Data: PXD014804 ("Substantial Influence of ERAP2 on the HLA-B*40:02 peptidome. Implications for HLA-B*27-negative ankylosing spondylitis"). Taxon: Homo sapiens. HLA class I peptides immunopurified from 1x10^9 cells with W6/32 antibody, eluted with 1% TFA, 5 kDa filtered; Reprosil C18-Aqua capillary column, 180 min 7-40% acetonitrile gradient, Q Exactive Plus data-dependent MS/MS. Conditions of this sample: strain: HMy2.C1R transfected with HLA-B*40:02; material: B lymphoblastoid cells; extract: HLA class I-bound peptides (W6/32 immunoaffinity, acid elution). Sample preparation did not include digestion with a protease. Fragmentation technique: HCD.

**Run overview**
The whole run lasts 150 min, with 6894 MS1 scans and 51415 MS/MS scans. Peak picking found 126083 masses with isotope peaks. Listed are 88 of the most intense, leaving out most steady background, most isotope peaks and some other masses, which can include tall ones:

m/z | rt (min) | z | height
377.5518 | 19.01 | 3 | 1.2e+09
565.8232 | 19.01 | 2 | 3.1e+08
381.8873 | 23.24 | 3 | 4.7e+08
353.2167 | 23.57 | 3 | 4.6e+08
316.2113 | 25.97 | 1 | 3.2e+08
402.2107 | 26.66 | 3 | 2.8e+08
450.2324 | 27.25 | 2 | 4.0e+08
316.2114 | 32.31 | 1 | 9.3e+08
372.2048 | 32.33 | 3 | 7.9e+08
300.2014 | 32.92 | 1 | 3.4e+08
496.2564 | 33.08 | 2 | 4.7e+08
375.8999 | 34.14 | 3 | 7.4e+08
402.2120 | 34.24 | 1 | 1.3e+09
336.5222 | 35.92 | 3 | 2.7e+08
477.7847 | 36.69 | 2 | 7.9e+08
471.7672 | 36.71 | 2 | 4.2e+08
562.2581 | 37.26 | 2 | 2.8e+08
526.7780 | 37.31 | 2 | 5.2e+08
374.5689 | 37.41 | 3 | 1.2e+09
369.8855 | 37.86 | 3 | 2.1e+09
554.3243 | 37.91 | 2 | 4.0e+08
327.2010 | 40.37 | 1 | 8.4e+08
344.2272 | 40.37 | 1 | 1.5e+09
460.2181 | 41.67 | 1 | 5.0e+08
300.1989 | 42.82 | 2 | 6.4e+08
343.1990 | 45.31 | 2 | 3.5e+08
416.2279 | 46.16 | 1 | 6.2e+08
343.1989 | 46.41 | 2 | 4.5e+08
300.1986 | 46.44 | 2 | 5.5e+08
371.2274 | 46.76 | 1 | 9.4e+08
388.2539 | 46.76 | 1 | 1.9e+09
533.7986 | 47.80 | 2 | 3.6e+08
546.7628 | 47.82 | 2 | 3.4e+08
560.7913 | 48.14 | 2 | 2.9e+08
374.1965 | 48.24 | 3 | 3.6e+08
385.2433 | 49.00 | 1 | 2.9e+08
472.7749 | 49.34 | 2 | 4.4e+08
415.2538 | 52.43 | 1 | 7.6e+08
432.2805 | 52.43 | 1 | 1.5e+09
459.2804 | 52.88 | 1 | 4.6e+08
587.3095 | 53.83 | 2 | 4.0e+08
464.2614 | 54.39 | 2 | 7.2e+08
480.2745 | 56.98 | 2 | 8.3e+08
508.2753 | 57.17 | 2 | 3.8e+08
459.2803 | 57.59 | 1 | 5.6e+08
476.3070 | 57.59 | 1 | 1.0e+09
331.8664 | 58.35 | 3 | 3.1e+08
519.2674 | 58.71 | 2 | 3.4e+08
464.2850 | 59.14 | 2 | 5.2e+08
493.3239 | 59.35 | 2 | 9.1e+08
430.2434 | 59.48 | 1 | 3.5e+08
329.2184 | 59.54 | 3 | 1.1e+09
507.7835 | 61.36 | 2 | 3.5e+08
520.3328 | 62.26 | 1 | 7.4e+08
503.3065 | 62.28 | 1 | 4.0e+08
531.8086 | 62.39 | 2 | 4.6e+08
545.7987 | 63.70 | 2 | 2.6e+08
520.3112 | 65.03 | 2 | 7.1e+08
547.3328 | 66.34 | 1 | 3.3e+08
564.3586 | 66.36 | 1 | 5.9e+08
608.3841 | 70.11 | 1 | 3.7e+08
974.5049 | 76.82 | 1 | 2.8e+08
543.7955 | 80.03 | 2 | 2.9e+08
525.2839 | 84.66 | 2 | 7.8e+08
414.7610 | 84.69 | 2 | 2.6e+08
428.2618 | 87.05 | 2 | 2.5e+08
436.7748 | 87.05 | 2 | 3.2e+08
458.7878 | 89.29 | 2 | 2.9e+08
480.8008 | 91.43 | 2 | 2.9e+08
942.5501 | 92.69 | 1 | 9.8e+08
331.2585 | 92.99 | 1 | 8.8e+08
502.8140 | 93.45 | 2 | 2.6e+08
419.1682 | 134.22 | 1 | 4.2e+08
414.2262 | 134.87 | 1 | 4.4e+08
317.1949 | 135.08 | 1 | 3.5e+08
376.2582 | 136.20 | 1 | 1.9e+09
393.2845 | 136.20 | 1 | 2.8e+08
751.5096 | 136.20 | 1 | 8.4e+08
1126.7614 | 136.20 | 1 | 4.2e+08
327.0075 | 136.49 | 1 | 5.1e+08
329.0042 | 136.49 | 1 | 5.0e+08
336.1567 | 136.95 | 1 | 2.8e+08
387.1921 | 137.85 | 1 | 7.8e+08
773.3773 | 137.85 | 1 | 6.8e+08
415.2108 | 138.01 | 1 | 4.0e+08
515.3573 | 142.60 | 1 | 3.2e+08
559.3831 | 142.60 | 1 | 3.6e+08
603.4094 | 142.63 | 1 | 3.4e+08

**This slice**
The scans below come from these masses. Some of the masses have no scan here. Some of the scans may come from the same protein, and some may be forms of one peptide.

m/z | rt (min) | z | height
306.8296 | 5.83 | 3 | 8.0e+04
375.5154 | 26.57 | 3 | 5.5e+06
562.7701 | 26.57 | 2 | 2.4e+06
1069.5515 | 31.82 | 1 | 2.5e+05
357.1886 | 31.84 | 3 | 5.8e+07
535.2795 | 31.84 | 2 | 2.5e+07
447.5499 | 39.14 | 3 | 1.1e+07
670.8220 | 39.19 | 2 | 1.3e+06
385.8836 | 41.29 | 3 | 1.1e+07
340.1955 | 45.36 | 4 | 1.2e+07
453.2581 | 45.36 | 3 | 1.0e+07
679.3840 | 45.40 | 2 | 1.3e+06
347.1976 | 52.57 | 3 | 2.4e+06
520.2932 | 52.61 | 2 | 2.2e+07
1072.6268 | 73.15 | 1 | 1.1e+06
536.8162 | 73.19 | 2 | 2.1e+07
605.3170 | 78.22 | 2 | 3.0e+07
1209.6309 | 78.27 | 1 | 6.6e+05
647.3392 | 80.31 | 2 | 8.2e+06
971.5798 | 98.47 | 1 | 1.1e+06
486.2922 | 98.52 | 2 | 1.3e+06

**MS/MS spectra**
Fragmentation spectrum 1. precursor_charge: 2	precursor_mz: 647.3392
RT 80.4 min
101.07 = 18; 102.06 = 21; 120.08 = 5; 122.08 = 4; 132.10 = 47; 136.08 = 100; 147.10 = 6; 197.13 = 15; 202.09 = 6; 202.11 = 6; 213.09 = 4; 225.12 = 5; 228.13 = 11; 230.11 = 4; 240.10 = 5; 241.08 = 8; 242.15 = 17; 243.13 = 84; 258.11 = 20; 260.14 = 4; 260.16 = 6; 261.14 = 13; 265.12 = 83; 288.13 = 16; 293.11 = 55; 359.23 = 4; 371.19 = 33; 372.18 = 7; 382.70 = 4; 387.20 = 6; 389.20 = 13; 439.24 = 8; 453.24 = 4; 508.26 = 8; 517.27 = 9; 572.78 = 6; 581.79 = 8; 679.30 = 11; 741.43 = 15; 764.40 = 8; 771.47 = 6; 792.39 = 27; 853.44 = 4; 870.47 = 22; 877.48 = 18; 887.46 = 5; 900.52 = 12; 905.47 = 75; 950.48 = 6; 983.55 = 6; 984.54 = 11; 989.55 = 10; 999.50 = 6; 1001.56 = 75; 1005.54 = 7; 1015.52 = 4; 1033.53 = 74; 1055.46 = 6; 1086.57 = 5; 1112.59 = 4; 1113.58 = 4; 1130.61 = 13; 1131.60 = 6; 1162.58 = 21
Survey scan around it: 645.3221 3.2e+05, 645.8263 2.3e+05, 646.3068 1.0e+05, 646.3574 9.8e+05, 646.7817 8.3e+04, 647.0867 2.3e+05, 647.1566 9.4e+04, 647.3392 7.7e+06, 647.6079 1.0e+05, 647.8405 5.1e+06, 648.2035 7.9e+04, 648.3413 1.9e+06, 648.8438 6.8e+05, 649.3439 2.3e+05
Proposed peptides: {"YETERLIQEL": 0.99}
Peak labels:
101.07 = 18 [Imm-Q]; 102.06 = 21 [Imm-E]; 120.08 = 5 [none]; 122.08 = 4 [none]; 132.10 = 47 [y1]; 136.08 = 100 [Imm-Y]; 147.10 = 6 [none]; 197.13 = 15 [none]; 202.09 = 6 [none]; 202.11 = 6 [none]; 213.09 = 4 [none]; 225.12 = 5 [none]; 228.13 = 11 [none]; 230.11 = 4 [QE-CO internal]; 240.10 = 5 [QE-H2O internal]; 241.08 = 8 [none]; 242.15 = 17 [IQ internal]; 243.13 = 84 [y2-H2O]; 258.11 = 20 [QE internal]; 260.14 = 4 [none]; 260.16 = 6 [none]; 261.14 = 13 [y2]; 265.12 = 83 [a2]; 288.13 = 16 [none]; 293.11 = 55 [b2]; 359.23 = 4 [none]; 371.19 = 33 [y3-H2O]; 372.18 = 7 [y3-NH3]; 382.70 = 4 [none]; 387.20 = 6 [none]; 389.20 = 13 [y3]; 439.24 = 8 [none]; 453.24 = 4 [b7^2]; 508.26 = 8 [b8-H2O^2]; 517.27 = 9 [b8^2]; 572.78 = 6 [b9-H2O^2]; 581.79 = 8 [b9^2]; 679.30 = 11 [b5]; 741.43 = 15 [none]; 764.40 = 8 [a6]; 771.47 = 6 [y6]; 792.39 = 27 [b6]; 853.44 = 4 [none]; 870.47 = 22 [none]; 877.48 = 18 [a7]; 887.46 = 5 [b7-H2O]; 900.52 = 12 [y7]; 905.47 = 75 [b7]; 950.48 = 6 [none]; 983.55 = 6 [y8-H2O]; 984.54 = 11 [y8-NH3]; 989.55 = 10 [none]; 999.50 = 6 [none]; 1001.56 = 75 [y8]; 1005.54 = 7 [a8]; 1015.52 = 4 [b8-H2O]; 1033.53 = 74 [b8]; 1055.46 = 6 [none]; 1086.57 = 5 [none]; 1112.59 = 4 [y9-H2O]; 1113.58 = 4 [y9-NH3]; 1130.61 = 13 [y9]; 1131.60 = 6 [none]; 1162.58 = 21 [b9]

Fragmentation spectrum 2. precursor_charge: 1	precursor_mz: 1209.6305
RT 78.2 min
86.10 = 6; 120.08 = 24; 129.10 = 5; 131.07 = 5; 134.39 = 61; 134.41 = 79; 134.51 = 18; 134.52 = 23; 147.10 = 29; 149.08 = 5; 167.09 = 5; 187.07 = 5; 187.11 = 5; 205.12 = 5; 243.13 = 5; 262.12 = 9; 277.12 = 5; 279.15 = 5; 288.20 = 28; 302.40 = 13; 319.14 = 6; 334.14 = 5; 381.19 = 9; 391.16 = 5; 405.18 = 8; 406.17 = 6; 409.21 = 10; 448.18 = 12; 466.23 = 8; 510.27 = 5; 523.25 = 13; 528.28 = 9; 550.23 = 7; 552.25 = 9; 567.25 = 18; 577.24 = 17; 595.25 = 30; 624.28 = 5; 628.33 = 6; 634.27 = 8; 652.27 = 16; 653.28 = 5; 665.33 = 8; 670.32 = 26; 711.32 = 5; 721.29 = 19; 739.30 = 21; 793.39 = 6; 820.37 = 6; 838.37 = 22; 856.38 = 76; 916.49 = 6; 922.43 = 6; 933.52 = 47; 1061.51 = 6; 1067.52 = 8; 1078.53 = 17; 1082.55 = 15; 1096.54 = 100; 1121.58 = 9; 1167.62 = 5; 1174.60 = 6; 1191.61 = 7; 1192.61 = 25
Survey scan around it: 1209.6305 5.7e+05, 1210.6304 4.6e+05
Proposed peptides: {"FEQFLQERI": 0.99}
Peak labels:
86.10 = 6 [Imm-L/I]; 120.08 = 24 [Imm-F]; 129.10 = 5 [none]; 131.07 = 5 [none]; 134.39 = 61 [none]; 134.41 = 79 [none]; 134.51 = 18 [none]; 134.52 = 23 [none]; 147.10 = 29 [none]; 149.08 = 5 [none]; 167.09 = 5 [none]; 187.07 = 5 [none]; 187.11 = 5 [none]; 205.12 = 5 [none]; 243.13 = 5 [none]; 262.12 = 9 [none]; 277.12 = 5 [b2]; 279.15 = 5 [none]; 288.20 = 28 [y2]; 302.40 = 13 [none]; 319.14 = 6 [none]; 334.14 = 5 [none]; 381.19 = 9 [none]; 391.16 = 5 [none]; 405.18 = 8 [b3]; 406.17 = 6 [none]; 409.21 = 10 [none]; 448.18 = 12 [none]; 466.23 = 8 [none]; 510.27 = 5 [none]; 523.25 = 13 [none]; 528.28 = 9 [y4-NH3]; 550.23 = 7 [none]; 552.25 = 9 [b4]; 567.25 = 18 [none]; 577.24 = 17 [none]; 595.25 = 30 [none]; 624.28 = 5 [none]; 628.33 = 6 [none]; 634.27 = 8 [none]; 652.27 = 16 [none]; 653.28 = 5 [none]; 665.33 = 8 [b5]; 670.32 = 26 [none]; 711.32 = 5 [none]; 721.29 = 19 [none]; 739.30 = 21 [none]; 793.39 = 6 [b6]; 820.37 = 6 [none]; 838.37 = 22 [none]; 856.38 = 76 [none]; 916.49 = 6 [y7-NH3]; 922.43 = 6 [b7]; 933.52 = 47 [y7]; 1061.51 = 6 [b8-NH3]; 1067.52 = 8 [none]; 1078.53 = 17 [b8]; 1082.55 = 15 [none]; 1096.54 = 100 [none]; 1121.58 = 9 [none]; 1167.62 = 5 [none]; 1174.60 = 6 [none]; 1191.61 = 7 [precursor-H2O]; 1192.61 = 25 [precursor-NH3]

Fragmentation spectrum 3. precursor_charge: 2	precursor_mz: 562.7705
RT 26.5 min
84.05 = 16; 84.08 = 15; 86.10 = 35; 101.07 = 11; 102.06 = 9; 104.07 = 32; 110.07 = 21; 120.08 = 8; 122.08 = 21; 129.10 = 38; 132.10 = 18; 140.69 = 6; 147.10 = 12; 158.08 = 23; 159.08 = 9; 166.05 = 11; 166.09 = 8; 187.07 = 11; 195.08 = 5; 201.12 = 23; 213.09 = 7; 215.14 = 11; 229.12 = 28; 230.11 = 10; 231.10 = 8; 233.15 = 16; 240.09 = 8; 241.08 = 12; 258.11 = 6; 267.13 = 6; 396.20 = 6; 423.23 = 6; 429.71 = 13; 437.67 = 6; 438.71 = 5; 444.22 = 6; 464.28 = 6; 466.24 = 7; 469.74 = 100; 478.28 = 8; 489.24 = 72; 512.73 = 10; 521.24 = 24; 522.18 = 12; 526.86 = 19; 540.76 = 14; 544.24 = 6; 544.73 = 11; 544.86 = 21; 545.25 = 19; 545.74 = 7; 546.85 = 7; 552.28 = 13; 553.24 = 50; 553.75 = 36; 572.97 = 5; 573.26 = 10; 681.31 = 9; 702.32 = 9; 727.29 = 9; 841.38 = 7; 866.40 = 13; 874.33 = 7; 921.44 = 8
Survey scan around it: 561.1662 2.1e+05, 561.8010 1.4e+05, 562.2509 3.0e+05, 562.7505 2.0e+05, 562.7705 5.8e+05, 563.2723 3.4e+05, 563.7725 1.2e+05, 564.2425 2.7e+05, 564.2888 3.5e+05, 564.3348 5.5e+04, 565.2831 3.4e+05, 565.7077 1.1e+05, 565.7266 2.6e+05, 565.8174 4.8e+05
Proposed peptides: {"GETREERTF": 0.99}
Peak labels:
84.05 = 16 [Imm-E-H2O]; 84.08 = 15 [none]; 86.10 = 35 [none]; 101.07 = 11 [none]; 102.06 = 9 [Imm-E]; 104.07 = 32 [none]; 110.07 = 21 [none]; 120.08 = 8 [Imm-F]; 122.08 = 21 [none]; 129.10 = 38 [none]; 132.10 = 18 [none]; 140.69 = 6 [none]; 147.10 = 12 [none]; 158.08 = 23 [none]; 159.08 = 9 [a2]; 166.05 = 11 [none]; 166.09 = 8 [y1]; 187.07 = 11 [b2]; 195.08 = 5 [none]; 201.12 = 23 [none]; 213.09 = 7 [none]; 215.14 = 11 [none]; 229.12 = 28 [none]; 230.11 = 10 [none]; 231.10 = 8 [none]; 233.15 = 16 [none]; 240.09 = 8 [none]; 241.08 = 12 [none]; 258.11 = 6 [none]; 267.13 = 6 [y2]; 396.20 = 6 [none]; 423.23 = 6 [y3]; 429.71 = 13 [b7^2]; 437.67 = 6 [none]; 438.71 = 5 [none]; 444.22 = 6 [b4]; 464.28 = 6 [none]; 466.24 = 7 [none]; 469.74 = 100 [y7^2]; 478.28 = 8 [none]; 489.24 = 72 [none]; 512.73 = 10 [none]; 521.24 = 24 [none]; 522.18 = 12 [none]; 526.86 = 19 [none]; 540.76 = 14 [none]; 544.24 = 6 [none]; 544.73 = 11 [none]; 544.86 = 21 [none]; 545.25 = 19 [none]; 545.74 = 7 [none]; 546.85 = 7 [none]; 552.28 = 13 [y4]; 553.24 = 50 [none]; 553.75 = 36 [none]; 572.97 = 5 [none]; 573.26 = 10 [b5]; 681.31 = 9 [none]; 702.32 = 9 [none]; 727.29 = 9 [none]; 841.38 = 7 [b7-NH3]; 866.40 = 13 [none]; 874.33 = 7 [none]; 921.44 = 8 [y7-NH3]

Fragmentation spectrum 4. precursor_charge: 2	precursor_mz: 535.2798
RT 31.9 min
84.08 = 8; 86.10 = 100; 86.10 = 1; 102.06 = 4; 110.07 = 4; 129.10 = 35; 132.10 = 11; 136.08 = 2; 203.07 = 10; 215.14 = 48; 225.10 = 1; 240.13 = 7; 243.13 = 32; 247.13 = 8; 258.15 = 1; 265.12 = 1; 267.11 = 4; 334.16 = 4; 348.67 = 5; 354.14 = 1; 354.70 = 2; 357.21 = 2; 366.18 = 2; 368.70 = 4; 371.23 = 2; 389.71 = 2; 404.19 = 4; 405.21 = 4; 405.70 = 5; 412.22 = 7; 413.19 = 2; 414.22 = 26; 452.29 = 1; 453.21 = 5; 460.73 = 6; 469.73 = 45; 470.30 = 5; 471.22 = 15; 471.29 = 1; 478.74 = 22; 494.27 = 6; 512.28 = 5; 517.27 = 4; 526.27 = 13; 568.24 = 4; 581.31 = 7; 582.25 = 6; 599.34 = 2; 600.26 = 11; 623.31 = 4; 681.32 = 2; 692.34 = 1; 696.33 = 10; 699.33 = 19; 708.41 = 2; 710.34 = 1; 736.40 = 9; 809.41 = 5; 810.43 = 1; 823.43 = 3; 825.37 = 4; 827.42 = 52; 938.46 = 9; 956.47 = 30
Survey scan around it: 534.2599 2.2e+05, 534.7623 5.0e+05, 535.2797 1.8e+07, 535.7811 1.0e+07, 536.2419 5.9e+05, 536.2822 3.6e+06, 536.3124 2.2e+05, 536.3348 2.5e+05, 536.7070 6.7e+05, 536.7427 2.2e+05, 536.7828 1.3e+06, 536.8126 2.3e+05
Proposed peptides: {"IEKVEHSDL": 0.99}
Peak labels:
84.08 = 8 [Imm-K-NH3]; 86.10 = 100 [Imm-L/I]; 86.10 = 1 [none]; 102.06 = 4 [Imm-E]; 110.07 = 4 [Imm-H]; 129.10 = 35 [none]; 132.10 = 11 [y1]; 136.08 = 2 [none]; 203.07 = 10 [SD internal]; 215.14 = 48 [a2]; 225.10 = 1 [HS internal]; 240.13 = 7 [EK-H2O internal]; 243.13 = 32 [b2]; 247.13 = 8 [y2]; 258.15 = 1 [EK internal]; 265.12 = 1 [none]; 267.11 = 4 [EH internal]; 334.16 = 4 [y3]; 348.67 = 5 [none]; 354.14 = 1 [EHS internal]; 354.70 = 2 [none]; 357.21 = 2 [EKV internal]; 366.18 = 2 [VEH internal]; 368.70 = 4 [b6^2]; 371.23 = 2 [b3]; 389.71 = 2 [none]; 404.19 = 4 [none]; 405.21 = 4 [y7-H2O^2]; 405.70 = 5 [y7-NH3^2]; 412.22 = 7 [b7^2]; 413.19 = 2 [none]; 414.22 = 26 [y7^2]; 452.29 = 1 [b4-H2O]; 453.21 = 5 [y4-H2O]; 460.73 = 6 [b8-H2O^2]; 469.73 = 45 [b8^2]; 470.30 = 5 [b4]; 471.22 = 15 [y4]; 471.29 = 1 [none]; 478.74 = 22 [y8^2]; 494.27 = 6 [KVEH internal]; 512.28 = 5 [none]; 517.27 = 4 [none]; 526.27 = 13 [precursor-H2O^2]; 568.24 = 4 [none]; 581.31 = 7 [none]; 582.25 = 6 [y5-H2O]; 599.34 = 2 [b5]; 600.26 = 11 [y5]; 623.31 = 4 [none]; 681.32 = 2 [y6-H2O]; 692.34 = 1 [none]; 696.33 = 10 [none]; 699.33 = 19 [y6]; 708.41 = 2 [none]; 710.34 = 1 [none]; 736.40 = 9 [b6]; 809.41 = 5 [y7-H2O]; 810.43 = 1 [none]; 823.43 = 3 [b7]; 825.37 = 4 [none]; 827.42 = 52 [y7]; 938.46 = 9 [b8]; 956.47 = 30 [y8]

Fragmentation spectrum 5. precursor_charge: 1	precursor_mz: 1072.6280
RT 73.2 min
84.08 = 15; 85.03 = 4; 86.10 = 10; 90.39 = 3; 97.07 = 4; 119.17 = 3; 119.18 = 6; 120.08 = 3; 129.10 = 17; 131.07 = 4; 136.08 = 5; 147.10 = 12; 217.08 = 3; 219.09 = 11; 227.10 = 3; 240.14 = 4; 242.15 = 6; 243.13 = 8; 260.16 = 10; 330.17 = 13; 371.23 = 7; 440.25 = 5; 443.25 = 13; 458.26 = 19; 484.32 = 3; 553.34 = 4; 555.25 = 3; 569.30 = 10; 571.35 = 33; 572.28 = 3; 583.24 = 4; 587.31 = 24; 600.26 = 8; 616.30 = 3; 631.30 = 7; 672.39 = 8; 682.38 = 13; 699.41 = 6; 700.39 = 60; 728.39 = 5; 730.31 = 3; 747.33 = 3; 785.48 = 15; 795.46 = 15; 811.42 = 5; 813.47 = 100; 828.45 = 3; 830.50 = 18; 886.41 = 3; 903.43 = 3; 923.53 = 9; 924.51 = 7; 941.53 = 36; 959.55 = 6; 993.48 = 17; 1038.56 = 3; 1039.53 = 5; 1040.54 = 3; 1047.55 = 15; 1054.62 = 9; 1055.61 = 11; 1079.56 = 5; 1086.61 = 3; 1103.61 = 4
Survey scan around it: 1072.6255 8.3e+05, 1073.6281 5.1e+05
Proposed peptides: {"LEKSELIQL": 0.99}
Peak labels:
84.08 = 15 [Imm-K-NH3]; 85.03 = 4 [none]; 86.10 = 10 [Imm-L/I]; 90.39 = 3 [none]; 97.07 = 4 [none]; 119.17 = 3 [none]; 119.18 = 6 [none]; 120.08 = 3 [none]; 129.10 = 17 [none]; 131.07 = 4 [none]; 136.08 = 5 [none]; 147.10 = 12 [none]; 217.08 = 3 [SE internal]; 219.09 = 11 [none]; 227.10 = 3 [none]; 240.14 = 4 [none]; 242.15 = 6 [y2-H2O]; 243.13 = 8 [b2]; 260.16 = 10 [y2]; 330.17 = 13 [SEL internal]; 371.23 = 7 [b3]; 440.25 = 5 [b4-H2O]; 443.25 = 13 [SELI internal]; 458.26 = 19 [b4]; 484.32 = 3 [none]; 553.34 = 4 [none]; 555.25 = 3 [none]; 569.30 = 10 [b5-H2O]; 571.35 = 33 [none]; 572.28 = 3 [none]; 583.24 = 4 [none]; 587.31 = 24 [b5]; 600.26 = 8 [none]; 616.30 = 3 [none]; 631.30 = 7 [none]; 672.39 = 8 [a6]; 682.38 = 13 [b6-H2O]; 699.41 = 6 [none]; 700.39 = 60 [b6]; 728.39 = 5 [none]; 730.31 = 3 [none]; 747.33 = 3 [none]; 785.48 = 15 [a7]; 795.46 = 15 [b7-H2O]; 811.42 = 5 [none]; 813.47 = 100 [b7]; 828.45 = 3 [none]; 830.50 = 18 [y7]; 886.41 = 3 [none]; 903.43 = 3 [none]; 923.53 = 9 [b8-H2O]; 924.51 = 7 [b8-NH3]; 941.53 = 36 [b8]; 959.55 = 6 [y8]; 993.48 = 17 [none]; 1038.56 = 3 [none]; 1039.53 = 5 [none]; 1040.54 = 3 [none]; 1047.55 = 15 [none]; 1054.62 = 9 [precursor-H2O]; 1055.61 = 11 [precursor-NH3]; 1079.56 = 5 [none]; 1086.61 = 3 [none]; 1103.61 = 4 [none]

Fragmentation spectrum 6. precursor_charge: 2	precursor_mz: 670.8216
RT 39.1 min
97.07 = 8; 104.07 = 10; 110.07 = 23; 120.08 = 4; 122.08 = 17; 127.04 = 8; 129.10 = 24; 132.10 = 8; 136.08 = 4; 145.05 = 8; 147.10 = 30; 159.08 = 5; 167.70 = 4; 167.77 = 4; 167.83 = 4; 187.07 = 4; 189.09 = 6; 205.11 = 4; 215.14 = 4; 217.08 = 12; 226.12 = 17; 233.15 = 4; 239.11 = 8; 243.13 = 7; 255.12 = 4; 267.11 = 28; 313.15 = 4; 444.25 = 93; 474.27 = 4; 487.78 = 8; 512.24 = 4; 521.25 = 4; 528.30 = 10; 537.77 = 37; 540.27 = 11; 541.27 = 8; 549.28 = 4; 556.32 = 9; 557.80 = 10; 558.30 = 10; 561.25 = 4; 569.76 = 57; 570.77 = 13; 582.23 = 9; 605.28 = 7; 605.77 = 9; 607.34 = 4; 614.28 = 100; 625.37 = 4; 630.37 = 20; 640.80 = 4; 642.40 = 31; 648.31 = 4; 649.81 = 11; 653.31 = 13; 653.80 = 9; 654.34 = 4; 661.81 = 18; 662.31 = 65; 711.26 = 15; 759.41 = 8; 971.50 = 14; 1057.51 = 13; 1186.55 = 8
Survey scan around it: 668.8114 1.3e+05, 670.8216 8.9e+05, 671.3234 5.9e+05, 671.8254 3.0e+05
Proposed peptides: {"HEWEERRDAL": 0.99}
Peak labels:
97.07 = 8 [none]; 104.07 = 10 [none]; 110.07 = 23 [Imm-H]; 120.08 = 4 [none]; 122.08 = 17 [none]; 127.04 = 8 [none]; 129.10 = 24 [none]; 132.10 = 8 [y1]; 136.08 = 4 [none]; 145.05 = 8 [none]; 147.10 = 30 [none]; 159.08 = 5 [none]; 167.70 = 4 [none]; 167.77 = 4 [none]; 167.83 = 4 [none]; 187.07 = 4 [none]; 189.09 = 6 [none]; 205.11 = 4 [none]; 215.14 = 4 [none]; 217.08 = 12 [none]; 226.12 = 17 [none]; 233.15 = 4 [none]; 239.11 = 8 [a2]; 243.13 = 7 [none]; 255.12 = 4 [none]; 267.11 = 28 [b2]; 313.15 = 4 [none]; 444.25 = 93 [none]; 474.27 = 4 [y4]; 487.78 = 8 [none]; 512.24 = 4 [b7^2]; 521.25 = 4 [none]; 528.30 = 10 [none]; 537.77 = 37 [y8^2]; 540.27 = 11 [none]; 541.27 = 8 [none]; 549.28 = 4 [none]; 556.32 = 9 [none]; 557.80 = 10 [none]; 558.30 = 10 [none]; 561.25 = 4 [b8-NH3^2]; 569.76 = 57 [b8^2]; 570.77 = 13 [none]; 582.23 = 9 [b4]; 605.28 = 7 [b9^2]; 605.77 = 9 [none]; 607.34 = 4 [none]; 614.28 = 100 [none]; 625.37 = 4 [none]; 630.37 = 20 [y5]; 640.80 = 4 [none]; 642.40 = 31 [none]; 648.31 = 4 [none]; 649.81 = 11 [none]; 653.31 = 13 [none]; 653.80 = 9 [none]; 654.34 = 4 [none]; 661.81 = 18 [precursor-H2O^2]; 662.31 = 65 [precursor-NH3^2]; 711.26 = 15 [b5]; 759.41 = 8 [y6]; 971.50 = 14 [none]; 1057.51 = 13 [y8-NH3]; 1186.55 = 8 [y9-NH3]

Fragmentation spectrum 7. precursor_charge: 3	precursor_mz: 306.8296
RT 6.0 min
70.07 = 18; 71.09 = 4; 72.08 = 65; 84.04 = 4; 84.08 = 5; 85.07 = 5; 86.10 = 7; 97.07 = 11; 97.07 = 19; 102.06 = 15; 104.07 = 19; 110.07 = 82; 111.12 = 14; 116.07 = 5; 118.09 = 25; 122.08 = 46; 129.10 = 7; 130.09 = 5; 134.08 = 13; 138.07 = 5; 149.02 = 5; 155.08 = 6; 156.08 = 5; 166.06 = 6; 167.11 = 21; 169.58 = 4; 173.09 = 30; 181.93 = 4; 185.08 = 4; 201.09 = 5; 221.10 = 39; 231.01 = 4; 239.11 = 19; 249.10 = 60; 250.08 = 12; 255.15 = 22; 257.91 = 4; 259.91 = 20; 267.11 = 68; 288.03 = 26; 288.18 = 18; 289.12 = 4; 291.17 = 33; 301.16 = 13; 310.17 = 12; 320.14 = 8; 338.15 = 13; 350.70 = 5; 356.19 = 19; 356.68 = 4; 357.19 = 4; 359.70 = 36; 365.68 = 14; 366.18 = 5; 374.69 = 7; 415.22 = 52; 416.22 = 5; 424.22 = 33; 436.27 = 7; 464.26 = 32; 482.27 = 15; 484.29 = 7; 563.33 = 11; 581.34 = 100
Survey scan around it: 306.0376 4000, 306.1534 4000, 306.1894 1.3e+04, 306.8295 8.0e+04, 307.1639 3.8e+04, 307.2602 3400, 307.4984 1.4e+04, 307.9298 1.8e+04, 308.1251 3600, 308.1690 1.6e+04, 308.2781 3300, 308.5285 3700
Proposed peptides: no confident match

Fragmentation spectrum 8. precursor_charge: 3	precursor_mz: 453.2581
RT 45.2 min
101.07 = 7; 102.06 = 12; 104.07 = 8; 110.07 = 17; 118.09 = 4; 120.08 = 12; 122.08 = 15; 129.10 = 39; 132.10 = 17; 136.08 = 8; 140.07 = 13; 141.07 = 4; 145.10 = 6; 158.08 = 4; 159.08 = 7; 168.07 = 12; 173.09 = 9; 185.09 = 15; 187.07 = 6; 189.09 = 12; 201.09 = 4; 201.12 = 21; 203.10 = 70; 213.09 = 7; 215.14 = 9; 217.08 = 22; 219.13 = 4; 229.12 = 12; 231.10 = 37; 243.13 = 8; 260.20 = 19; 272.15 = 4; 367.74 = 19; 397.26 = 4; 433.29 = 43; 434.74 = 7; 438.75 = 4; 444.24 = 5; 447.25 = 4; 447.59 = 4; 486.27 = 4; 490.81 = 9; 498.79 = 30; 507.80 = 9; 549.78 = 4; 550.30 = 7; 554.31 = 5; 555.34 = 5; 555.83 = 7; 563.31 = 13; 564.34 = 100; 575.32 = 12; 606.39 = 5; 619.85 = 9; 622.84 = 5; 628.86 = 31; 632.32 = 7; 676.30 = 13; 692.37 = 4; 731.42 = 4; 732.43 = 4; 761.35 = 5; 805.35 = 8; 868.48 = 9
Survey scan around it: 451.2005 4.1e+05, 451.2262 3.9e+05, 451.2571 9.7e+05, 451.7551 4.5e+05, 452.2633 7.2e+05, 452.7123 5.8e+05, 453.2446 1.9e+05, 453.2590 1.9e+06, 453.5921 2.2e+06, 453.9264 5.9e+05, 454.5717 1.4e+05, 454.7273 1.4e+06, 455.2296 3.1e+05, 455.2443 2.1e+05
Proposed peptides: {"TEFDARKLHKL": 0.99}
Peak labels:
101.07 = 7 [none]; 102.06 = 12 [Imm-E]; 104.07 = 8 [none]; 110.07 = 17 [Imm-H]; 118.09 = 4 [none]; 120.08 = 12 [Imm-F]; 122.08 = 15 [none]; 129.10 = 39 [none]; 132.10 = 17 [y1]; 136.08 = 8 [none]; 140.07 = 13 [none]; 141.07 = 4 [none]; 145.10 = 6 [none]; 158.08 = 4 [none]; 159.08 = 7 [DA-CO internal]; 168.07 = 12 [none]; 173.09 = 9 [none]; 185.09 = 15 [none]; 187.07 = 6 [DA internal]; 189.09 = 12 [none]; 201.09 = 4 [none]; 201.12 = 21 [none]; 203.10 = 70 [a2]; 213.09 = 7 [b2-H2O]; 215.14 = 9 [none]; 217.08 = 22 [none]; 219.13 = 4 [none]; 229.12 = 12 [none]; 231.10 = 37 [b2]; 243.13 = 8 [none]; 260.20 = 19 [y2]; 272.15 = 4 [none]; 367.74 = 19 [none]; 397.26 = 4 [y3]; 433.29 = 43 [y7^2]; 434.74 = 7 [none]; 438.75 = 4 [none]; 444.24 = 5 [none]; 447.25 = 4 [precursor-H2O^3]; 447.59 = 4 [precursor-H2O^3 iso1]; 486.27 = 4 [none]; 490.81 = 9 [y8^2]; 498.79 = 30 [none]; 507.80 = 9 [none]; 549.78 = 4 [b9^2]; 550.30 = 7 [none]; 554.31 = 5 [none]; 555.34 = 5 [y9-H2O^2]; 555.83 = 7 [y9-NH3^2]; 563.31 = 13 [none]; 564.34 = 100 [y9^2]; 575.32 = 12 [none]; 606.39 = 5 [none]; 619.85 = 9 [y10-H2O^2]; 622.84 = 5 [none]; 628.86 = 31 [y10^2]; 632.32 = 7 [none]; 676.30 = 13 [none]; 692.37 = 4 [none]; 731.42 = 4 [none]; 732.43 = 4 [none]; 761.35 = 5 [none]; 805.35 = 8 [none]; 868.48 = 9 [none]

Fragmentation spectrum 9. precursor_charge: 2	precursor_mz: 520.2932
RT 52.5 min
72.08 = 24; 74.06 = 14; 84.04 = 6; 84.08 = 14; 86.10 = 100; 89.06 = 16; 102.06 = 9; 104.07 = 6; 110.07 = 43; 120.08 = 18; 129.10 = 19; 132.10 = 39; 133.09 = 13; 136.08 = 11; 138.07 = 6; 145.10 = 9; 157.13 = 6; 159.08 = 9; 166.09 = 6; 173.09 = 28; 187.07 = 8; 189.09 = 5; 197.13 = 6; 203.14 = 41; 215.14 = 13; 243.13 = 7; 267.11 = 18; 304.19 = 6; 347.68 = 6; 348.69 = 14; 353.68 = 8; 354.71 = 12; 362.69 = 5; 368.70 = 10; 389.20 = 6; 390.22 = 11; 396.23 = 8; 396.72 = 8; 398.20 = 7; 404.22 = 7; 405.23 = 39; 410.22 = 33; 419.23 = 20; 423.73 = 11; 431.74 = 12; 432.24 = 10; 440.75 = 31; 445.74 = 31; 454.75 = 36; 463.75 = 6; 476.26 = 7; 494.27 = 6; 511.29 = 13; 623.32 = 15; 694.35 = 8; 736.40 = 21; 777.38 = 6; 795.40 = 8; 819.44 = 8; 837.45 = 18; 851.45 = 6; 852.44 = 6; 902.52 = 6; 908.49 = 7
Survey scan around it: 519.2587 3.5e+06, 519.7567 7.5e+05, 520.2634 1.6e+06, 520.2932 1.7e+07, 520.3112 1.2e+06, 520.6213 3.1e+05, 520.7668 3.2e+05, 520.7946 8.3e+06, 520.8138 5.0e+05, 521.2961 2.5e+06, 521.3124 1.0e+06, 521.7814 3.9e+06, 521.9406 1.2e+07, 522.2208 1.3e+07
Proposed peptides: {"HEKVELTAL": 0.99}
Peak labels:
72.08 = 24 [Imm-V]; 74.06 = 14 [Imm-T]; 84.04 = 6 [Imm-E-H2O]; 84.08 = 14 [Imm-K-NH3]; 86.10 = 100 [Imm-L/I]; 89.06 = 16 [none]; 102.06 = 9 [Imm-E]; 104.07 = 6 [none]; 110.07 = 43 [Imm-H]; 120.08 = 18 [none]; 129.10 = 19 [none]; 132.10 = 39 [y1]; 133.09 = 13 [none]; 136.08 = 11 [none]; 138.07 = 6 [none]; 145.10 = 9 [TA-CO internal]; 157.13 = 6 [none]; 159.08 = 9 [none]; 166.09 = 6 [none]; 173.09 = 28 [TA internal]; 187.07 = 8 [none]; 189.09 = 5 [none]; 197.13 = 6 [LT-H2O internal]; 203.14 = 41 [y2]; 215.14 = 13 [LT internal]; 243.13 = 7 [EL internal]; 267.11 = 18 [b2]; 304.19 = 6 [y3]; 347.68 = 6 [none]; 348.69 = 14 [none]; 353.68 = 8 [none]; 354.71 = 12 [none]; 362.69 = 5 [none]; 368.70 = 10 [b6^2]; 389.20 = 6 [none]; 390.22 = 11 [none]; 396.23 = 8 [none]; 396.72 = 8 [none]; 398.20 = 7 [none]; 404.22 = 7 [none]; 405.23 = 39 [none]; 410.22 = 33 [b7-H2O^2]; 419.23 = 20 [b7^2]; 423.73 = 11 [none]; 431.74 = 12 [none]; 432.24 = 10 [none]; 440.75 = 31 [none]; 445.74 = 31 [b8-H2O^2]; 454.75 = 36 [b8^2]; 463.75 = 6 [none]; 476.26 = 7 [b4-H2O]; 494.27 = 6 [b4]; 511.29 = 13 [precursor-H2O^2]; 623.32 = 15 [b5]; 694.35 = 8 [none]; 736.40 = 21 [b6]; 777.38 = 6 [none]; 795.40 = 8 [none]; 819.44 = 8 [b7-H2O]; 837.45 = 18 [b7]; 851.45 = 6 [none]; 852.44 = 6 [none]; 902.52 = 6 [y8]; 908.49 = 7 [b8]

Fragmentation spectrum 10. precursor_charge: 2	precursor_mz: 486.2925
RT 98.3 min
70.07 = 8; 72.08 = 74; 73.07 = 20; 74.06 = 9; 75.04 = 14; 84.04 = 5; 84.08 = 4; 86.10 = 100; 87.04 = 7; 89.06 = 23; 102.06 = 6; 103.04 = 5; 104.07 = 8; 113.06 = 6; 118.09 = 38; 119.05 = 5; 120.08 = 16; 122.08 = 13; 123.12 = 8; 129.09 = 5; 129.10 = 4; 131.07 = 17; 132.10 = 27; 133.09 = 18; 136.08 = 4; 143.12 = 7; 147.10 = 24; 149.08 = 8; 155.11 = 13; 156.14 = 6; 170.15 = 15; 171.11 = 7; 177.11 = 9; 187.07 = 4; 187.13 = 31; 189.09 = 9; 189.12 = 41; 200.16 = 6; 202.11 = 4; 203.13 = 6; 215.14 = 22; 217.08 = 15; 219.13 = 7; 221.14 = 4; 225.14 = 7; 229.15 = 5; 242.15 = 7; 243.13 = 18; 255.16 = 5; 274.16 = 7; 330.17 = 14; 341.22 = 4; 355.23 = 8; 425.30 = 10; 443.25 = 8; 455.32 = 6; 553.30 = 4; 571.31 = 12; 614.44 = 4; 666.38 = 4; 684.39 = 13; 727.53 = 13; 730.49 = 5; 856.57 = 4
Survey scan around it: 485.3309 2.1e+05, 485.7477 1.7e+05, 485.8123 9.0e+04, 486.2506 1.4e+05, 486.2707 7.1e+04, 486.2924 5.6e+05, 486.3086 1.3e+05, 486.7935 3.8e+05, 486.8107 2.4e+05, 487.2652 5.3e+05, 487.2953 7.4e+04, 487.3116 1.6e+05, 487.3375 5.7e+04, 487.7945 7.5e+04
Proposed peptides: {"SELIQLVAV": 0.98}
Peak labels:
70.07 = 8 [none]; 72.08 = 74 [Imm-V]; 73.07 = 20 [none]; 74.06 = 9 [none]; 75.04 = 14 [none]; 84.04 = 5 [Imm-E-H2O]; 84.08 = 4 [none]; 86.10 = 100 [Imm-L/I]; 87.04 = 7 [none]; 89.06 = 23 [none]; 102.06 = 6 [Imm-E]; 103.04 = 5 [none]; 104.07 = 8 [none]; 113.06 = 6 [none]; 118.09 = 38 [y1]; 119.05 = 5 [none]; 120.08 = 16 [none]; 122.08 = 13 [none]; 123.12 = 8 [none]; 129.09 = 5 [none]; 129.10 = 4 [none]; 131.07 = 17 [none]; 132.10 = 27 [none]; 133.09 = 18 [none]; 136.08 = 4 [none]; 143.12 = 7 [none]; 147.10 = 24 [none]; 149.08 = 8 [none]; 155.11 = 13 [none]; 156.14 = 6 [none]; 170.15 = 15 [none]; 171.11 = 7 [y2-H2O]; 177.11 = 9 [none]; 187.07 = 4 [none]; 187.13 = 31 [none]; 189.09 = 9 [a2]; 189.12 = 41 [y2]; 200.16 = 6 [none]; 202.11 = 4 [none]; 203.13 = 6 [none]; 215.14 = 22 [none]; 217.08 = 15 [b2]; 219.13 = 7 [none]; 221.14 = 4 [none]; 225.14 = 7 [none]; 229.15 = 5 [none]; 242.15 = 7 [none]; 243.13 = 18 [none]; 255.16 = 5 [none]; 274.16 = 7 [none]; 330.17 = 14 [b3]; 341.22 = 4 [QLV internal]; 355.23 = 8 [LIQ internal]; 425.30 = 10 [none]; 443.25 = 8 [b4]; 455.32 = 6 [none]; 553.30 = 4 [b5-H2O]; 571.31 = 12 [b5]; 614.44 = 4 [none]; 666.38 = 4 [b6-H2O]; 684.39 = 13 [b6]; 727.53 = 13 [none]; 730.49 = 5 [none]; 856.57 = 4 [none]

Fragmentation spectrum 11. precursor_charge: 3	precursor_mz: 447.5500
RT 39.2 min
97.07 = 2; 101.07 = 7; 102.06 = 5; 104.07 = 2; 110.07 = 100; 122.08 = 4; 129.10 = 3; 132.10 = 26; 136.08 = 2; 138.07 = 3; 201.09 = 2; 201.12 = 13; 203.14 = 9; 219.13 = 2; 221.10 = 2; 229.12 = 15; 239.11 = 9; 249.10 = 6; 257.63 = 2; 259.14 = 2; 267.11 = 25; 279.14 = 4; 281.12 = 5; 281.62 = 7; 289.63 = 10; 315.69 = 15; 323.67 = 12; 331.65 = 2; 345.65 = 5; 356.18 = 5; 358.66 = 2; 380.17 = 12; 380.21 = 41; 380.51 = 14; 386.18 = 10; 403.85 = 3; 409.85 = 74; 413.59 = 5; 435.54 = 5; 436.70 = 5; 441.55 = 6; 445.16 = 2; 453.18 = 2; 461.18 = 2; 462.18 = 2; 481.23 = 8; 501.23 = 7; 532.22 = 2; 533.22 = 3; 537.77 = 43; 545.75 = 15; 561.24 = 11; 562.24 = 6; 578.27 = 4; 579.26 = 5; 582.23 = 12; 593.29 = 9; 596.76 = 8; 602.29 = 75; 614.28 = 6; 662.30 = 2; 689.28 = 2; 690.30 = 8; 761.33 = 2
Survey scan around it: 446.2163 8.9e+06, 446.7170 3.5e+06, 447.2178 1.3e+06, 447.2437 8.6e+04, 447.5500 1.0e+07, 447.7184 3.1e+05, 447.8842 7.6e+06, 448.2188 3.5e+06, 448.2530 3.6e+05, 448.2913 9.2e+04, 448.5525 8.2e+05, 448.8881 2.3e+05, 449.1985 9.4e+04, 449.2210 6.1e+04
Same neutral mass as scan 6, in a different charge state and at about the same time. Shared peaks include scan 6's b2, b4, y1 and y8^2.
Proposed peptides: {"HEWEERRDAL": 0.99}
Peak labels:
97.07 = 2 [none]; 101.07 = 7 [none]; 102.06 = 5 [Imm-E]; 104.07 = 2 [none]; 110.07 = 100 [Imm-H]; 122.08 = 4 [none]; 129.10 = 3 [none]; 132.10 = 26 [y1]; 136.08 = 2 [none]; 138.07 = 3 [none]; 201.09 = 2 [none]; 201.12 = 13 [none]; 203.14 = 9 [y2]; 219.13 = 2 [none]; 221.10 = 2 [none]; 229.12 = 15 [none]; 239.11 = 9 [a2]; 249.10 = 6 [b2-H2O]; 257.63 = 2 [none]; 259.14 = 2 [none]; 267.11 = 25 [b2]; 279.14 = 4 [none]; 281.12 = 5 [none]; 281.62 = 7 [none]; 289.63 = 10 [none]; 315.69 = 15 [y5^2]; 323.67 = 12 [none]; 331.65 = 2 [none]; 345.65 = 5 [none]; 356.18 = 5 [none]; 358.66 = 2 [none]; 380.17 = 12 [none]; 380.21 = 41 [y6^2]; 380.51 = 14 [none]; 386.18 = 10 [none]; 403.85 = 3 [none]; 409.85 = 74 [none]; 413.59 = 5 [none]; 435.54 = 5 [none]; 436.70 = 5 [none]; 441.55 = 6 [precursor-H2O^3]; 445.16 = 2 [none]; 453.18 = 2 [b3]; 461.18 = 2 [none]; 462.18 = 2 [none]; 481.23 = 8 [none]; 501.23 = 7 [none]; 532.22 = 2 [none]; 533.22 = 3 [none]; 537.77 = 43 [y8^2]; 545.75 = 15 [none]; 561.24 = 11 [b8-NH3^2]; 562.24 = 6 [none]; 578.27 = 4 [none]; 579.26 = 5 [none]; 582.23 = 12 [b4]; 593.29 = 9 [y9-H2O^2]; 596.76 = 8 [b9-NH3^2]; 602.29 = 75 [y9^2]; 614.28 = 6 [none]; 662.30 = 2 [none]; 689.28 = 2 [none]; 690.30 = 8 [none]; 761.33 = 2 [none]

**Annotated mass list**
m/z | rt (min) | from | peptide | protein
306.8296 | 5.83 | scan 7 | unlabelled | -
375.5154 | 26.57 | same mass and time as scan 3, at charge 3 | GETREERTF | LCP1 (or a close relative)
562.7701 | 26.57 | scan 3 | GETREERTF | LCP1 (or a close relative)
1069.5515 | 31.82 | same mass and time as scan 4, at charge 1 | IEKVEHSDL | B2M
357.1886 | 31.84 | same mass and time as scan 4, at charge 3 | IEKVEHSDL | B2M
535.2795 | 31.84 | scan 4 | IEKVEHSDL | B2M
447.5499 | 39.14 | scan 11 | HEWEERRDAL | ZC3H7A
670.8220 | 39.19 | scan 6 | HEWEERRDAL | ZC3H7A
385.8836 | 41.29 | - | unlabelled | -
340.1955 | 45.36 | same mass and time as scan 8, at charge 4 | TEFDARKLHKL | CHD1 (or a close relative)
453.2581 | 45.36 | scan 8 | TEFDARKLHKL | CHD1 (or a close relative)
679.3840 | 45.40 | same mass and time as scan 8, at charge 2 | TEFDARKLHKL | CHD1 (or a close relative)
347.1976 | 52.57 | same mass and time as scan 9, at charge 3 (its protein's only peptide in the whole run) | HEKVELTAL | MFSD12 (rests on one peptide)
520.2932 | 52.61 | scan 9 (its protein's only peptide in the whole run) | HEKVELTAL | MFSD12 (rests on one peptide)
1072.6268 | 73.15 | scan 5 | LEKSELIQL | EXOC7
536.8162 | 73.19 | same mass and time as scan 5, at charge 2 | LEKSELIQL | EXOC7
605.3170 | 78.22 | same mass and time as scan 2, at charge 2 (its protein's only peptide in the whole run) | FEQFLQERI | RPL22 (rests on one peptide)
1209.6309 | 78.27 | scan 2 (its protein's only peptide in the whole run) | FEQFLQERI | RPL22 (rests on one peptide)
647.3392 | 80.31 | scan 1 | YETERLIQEL | GET3
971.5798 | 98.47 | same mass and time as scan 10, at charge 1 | SELIQLVAV | EXOC7
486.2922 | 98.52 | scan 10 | SELIQLVAV | EXOC7

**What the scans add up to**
- Scans 5 and 10: 2 peptides of Exocyst complex component 7 (EXOC7, Q9UPT5). These scans cover residues 588-599 of its 735 residues.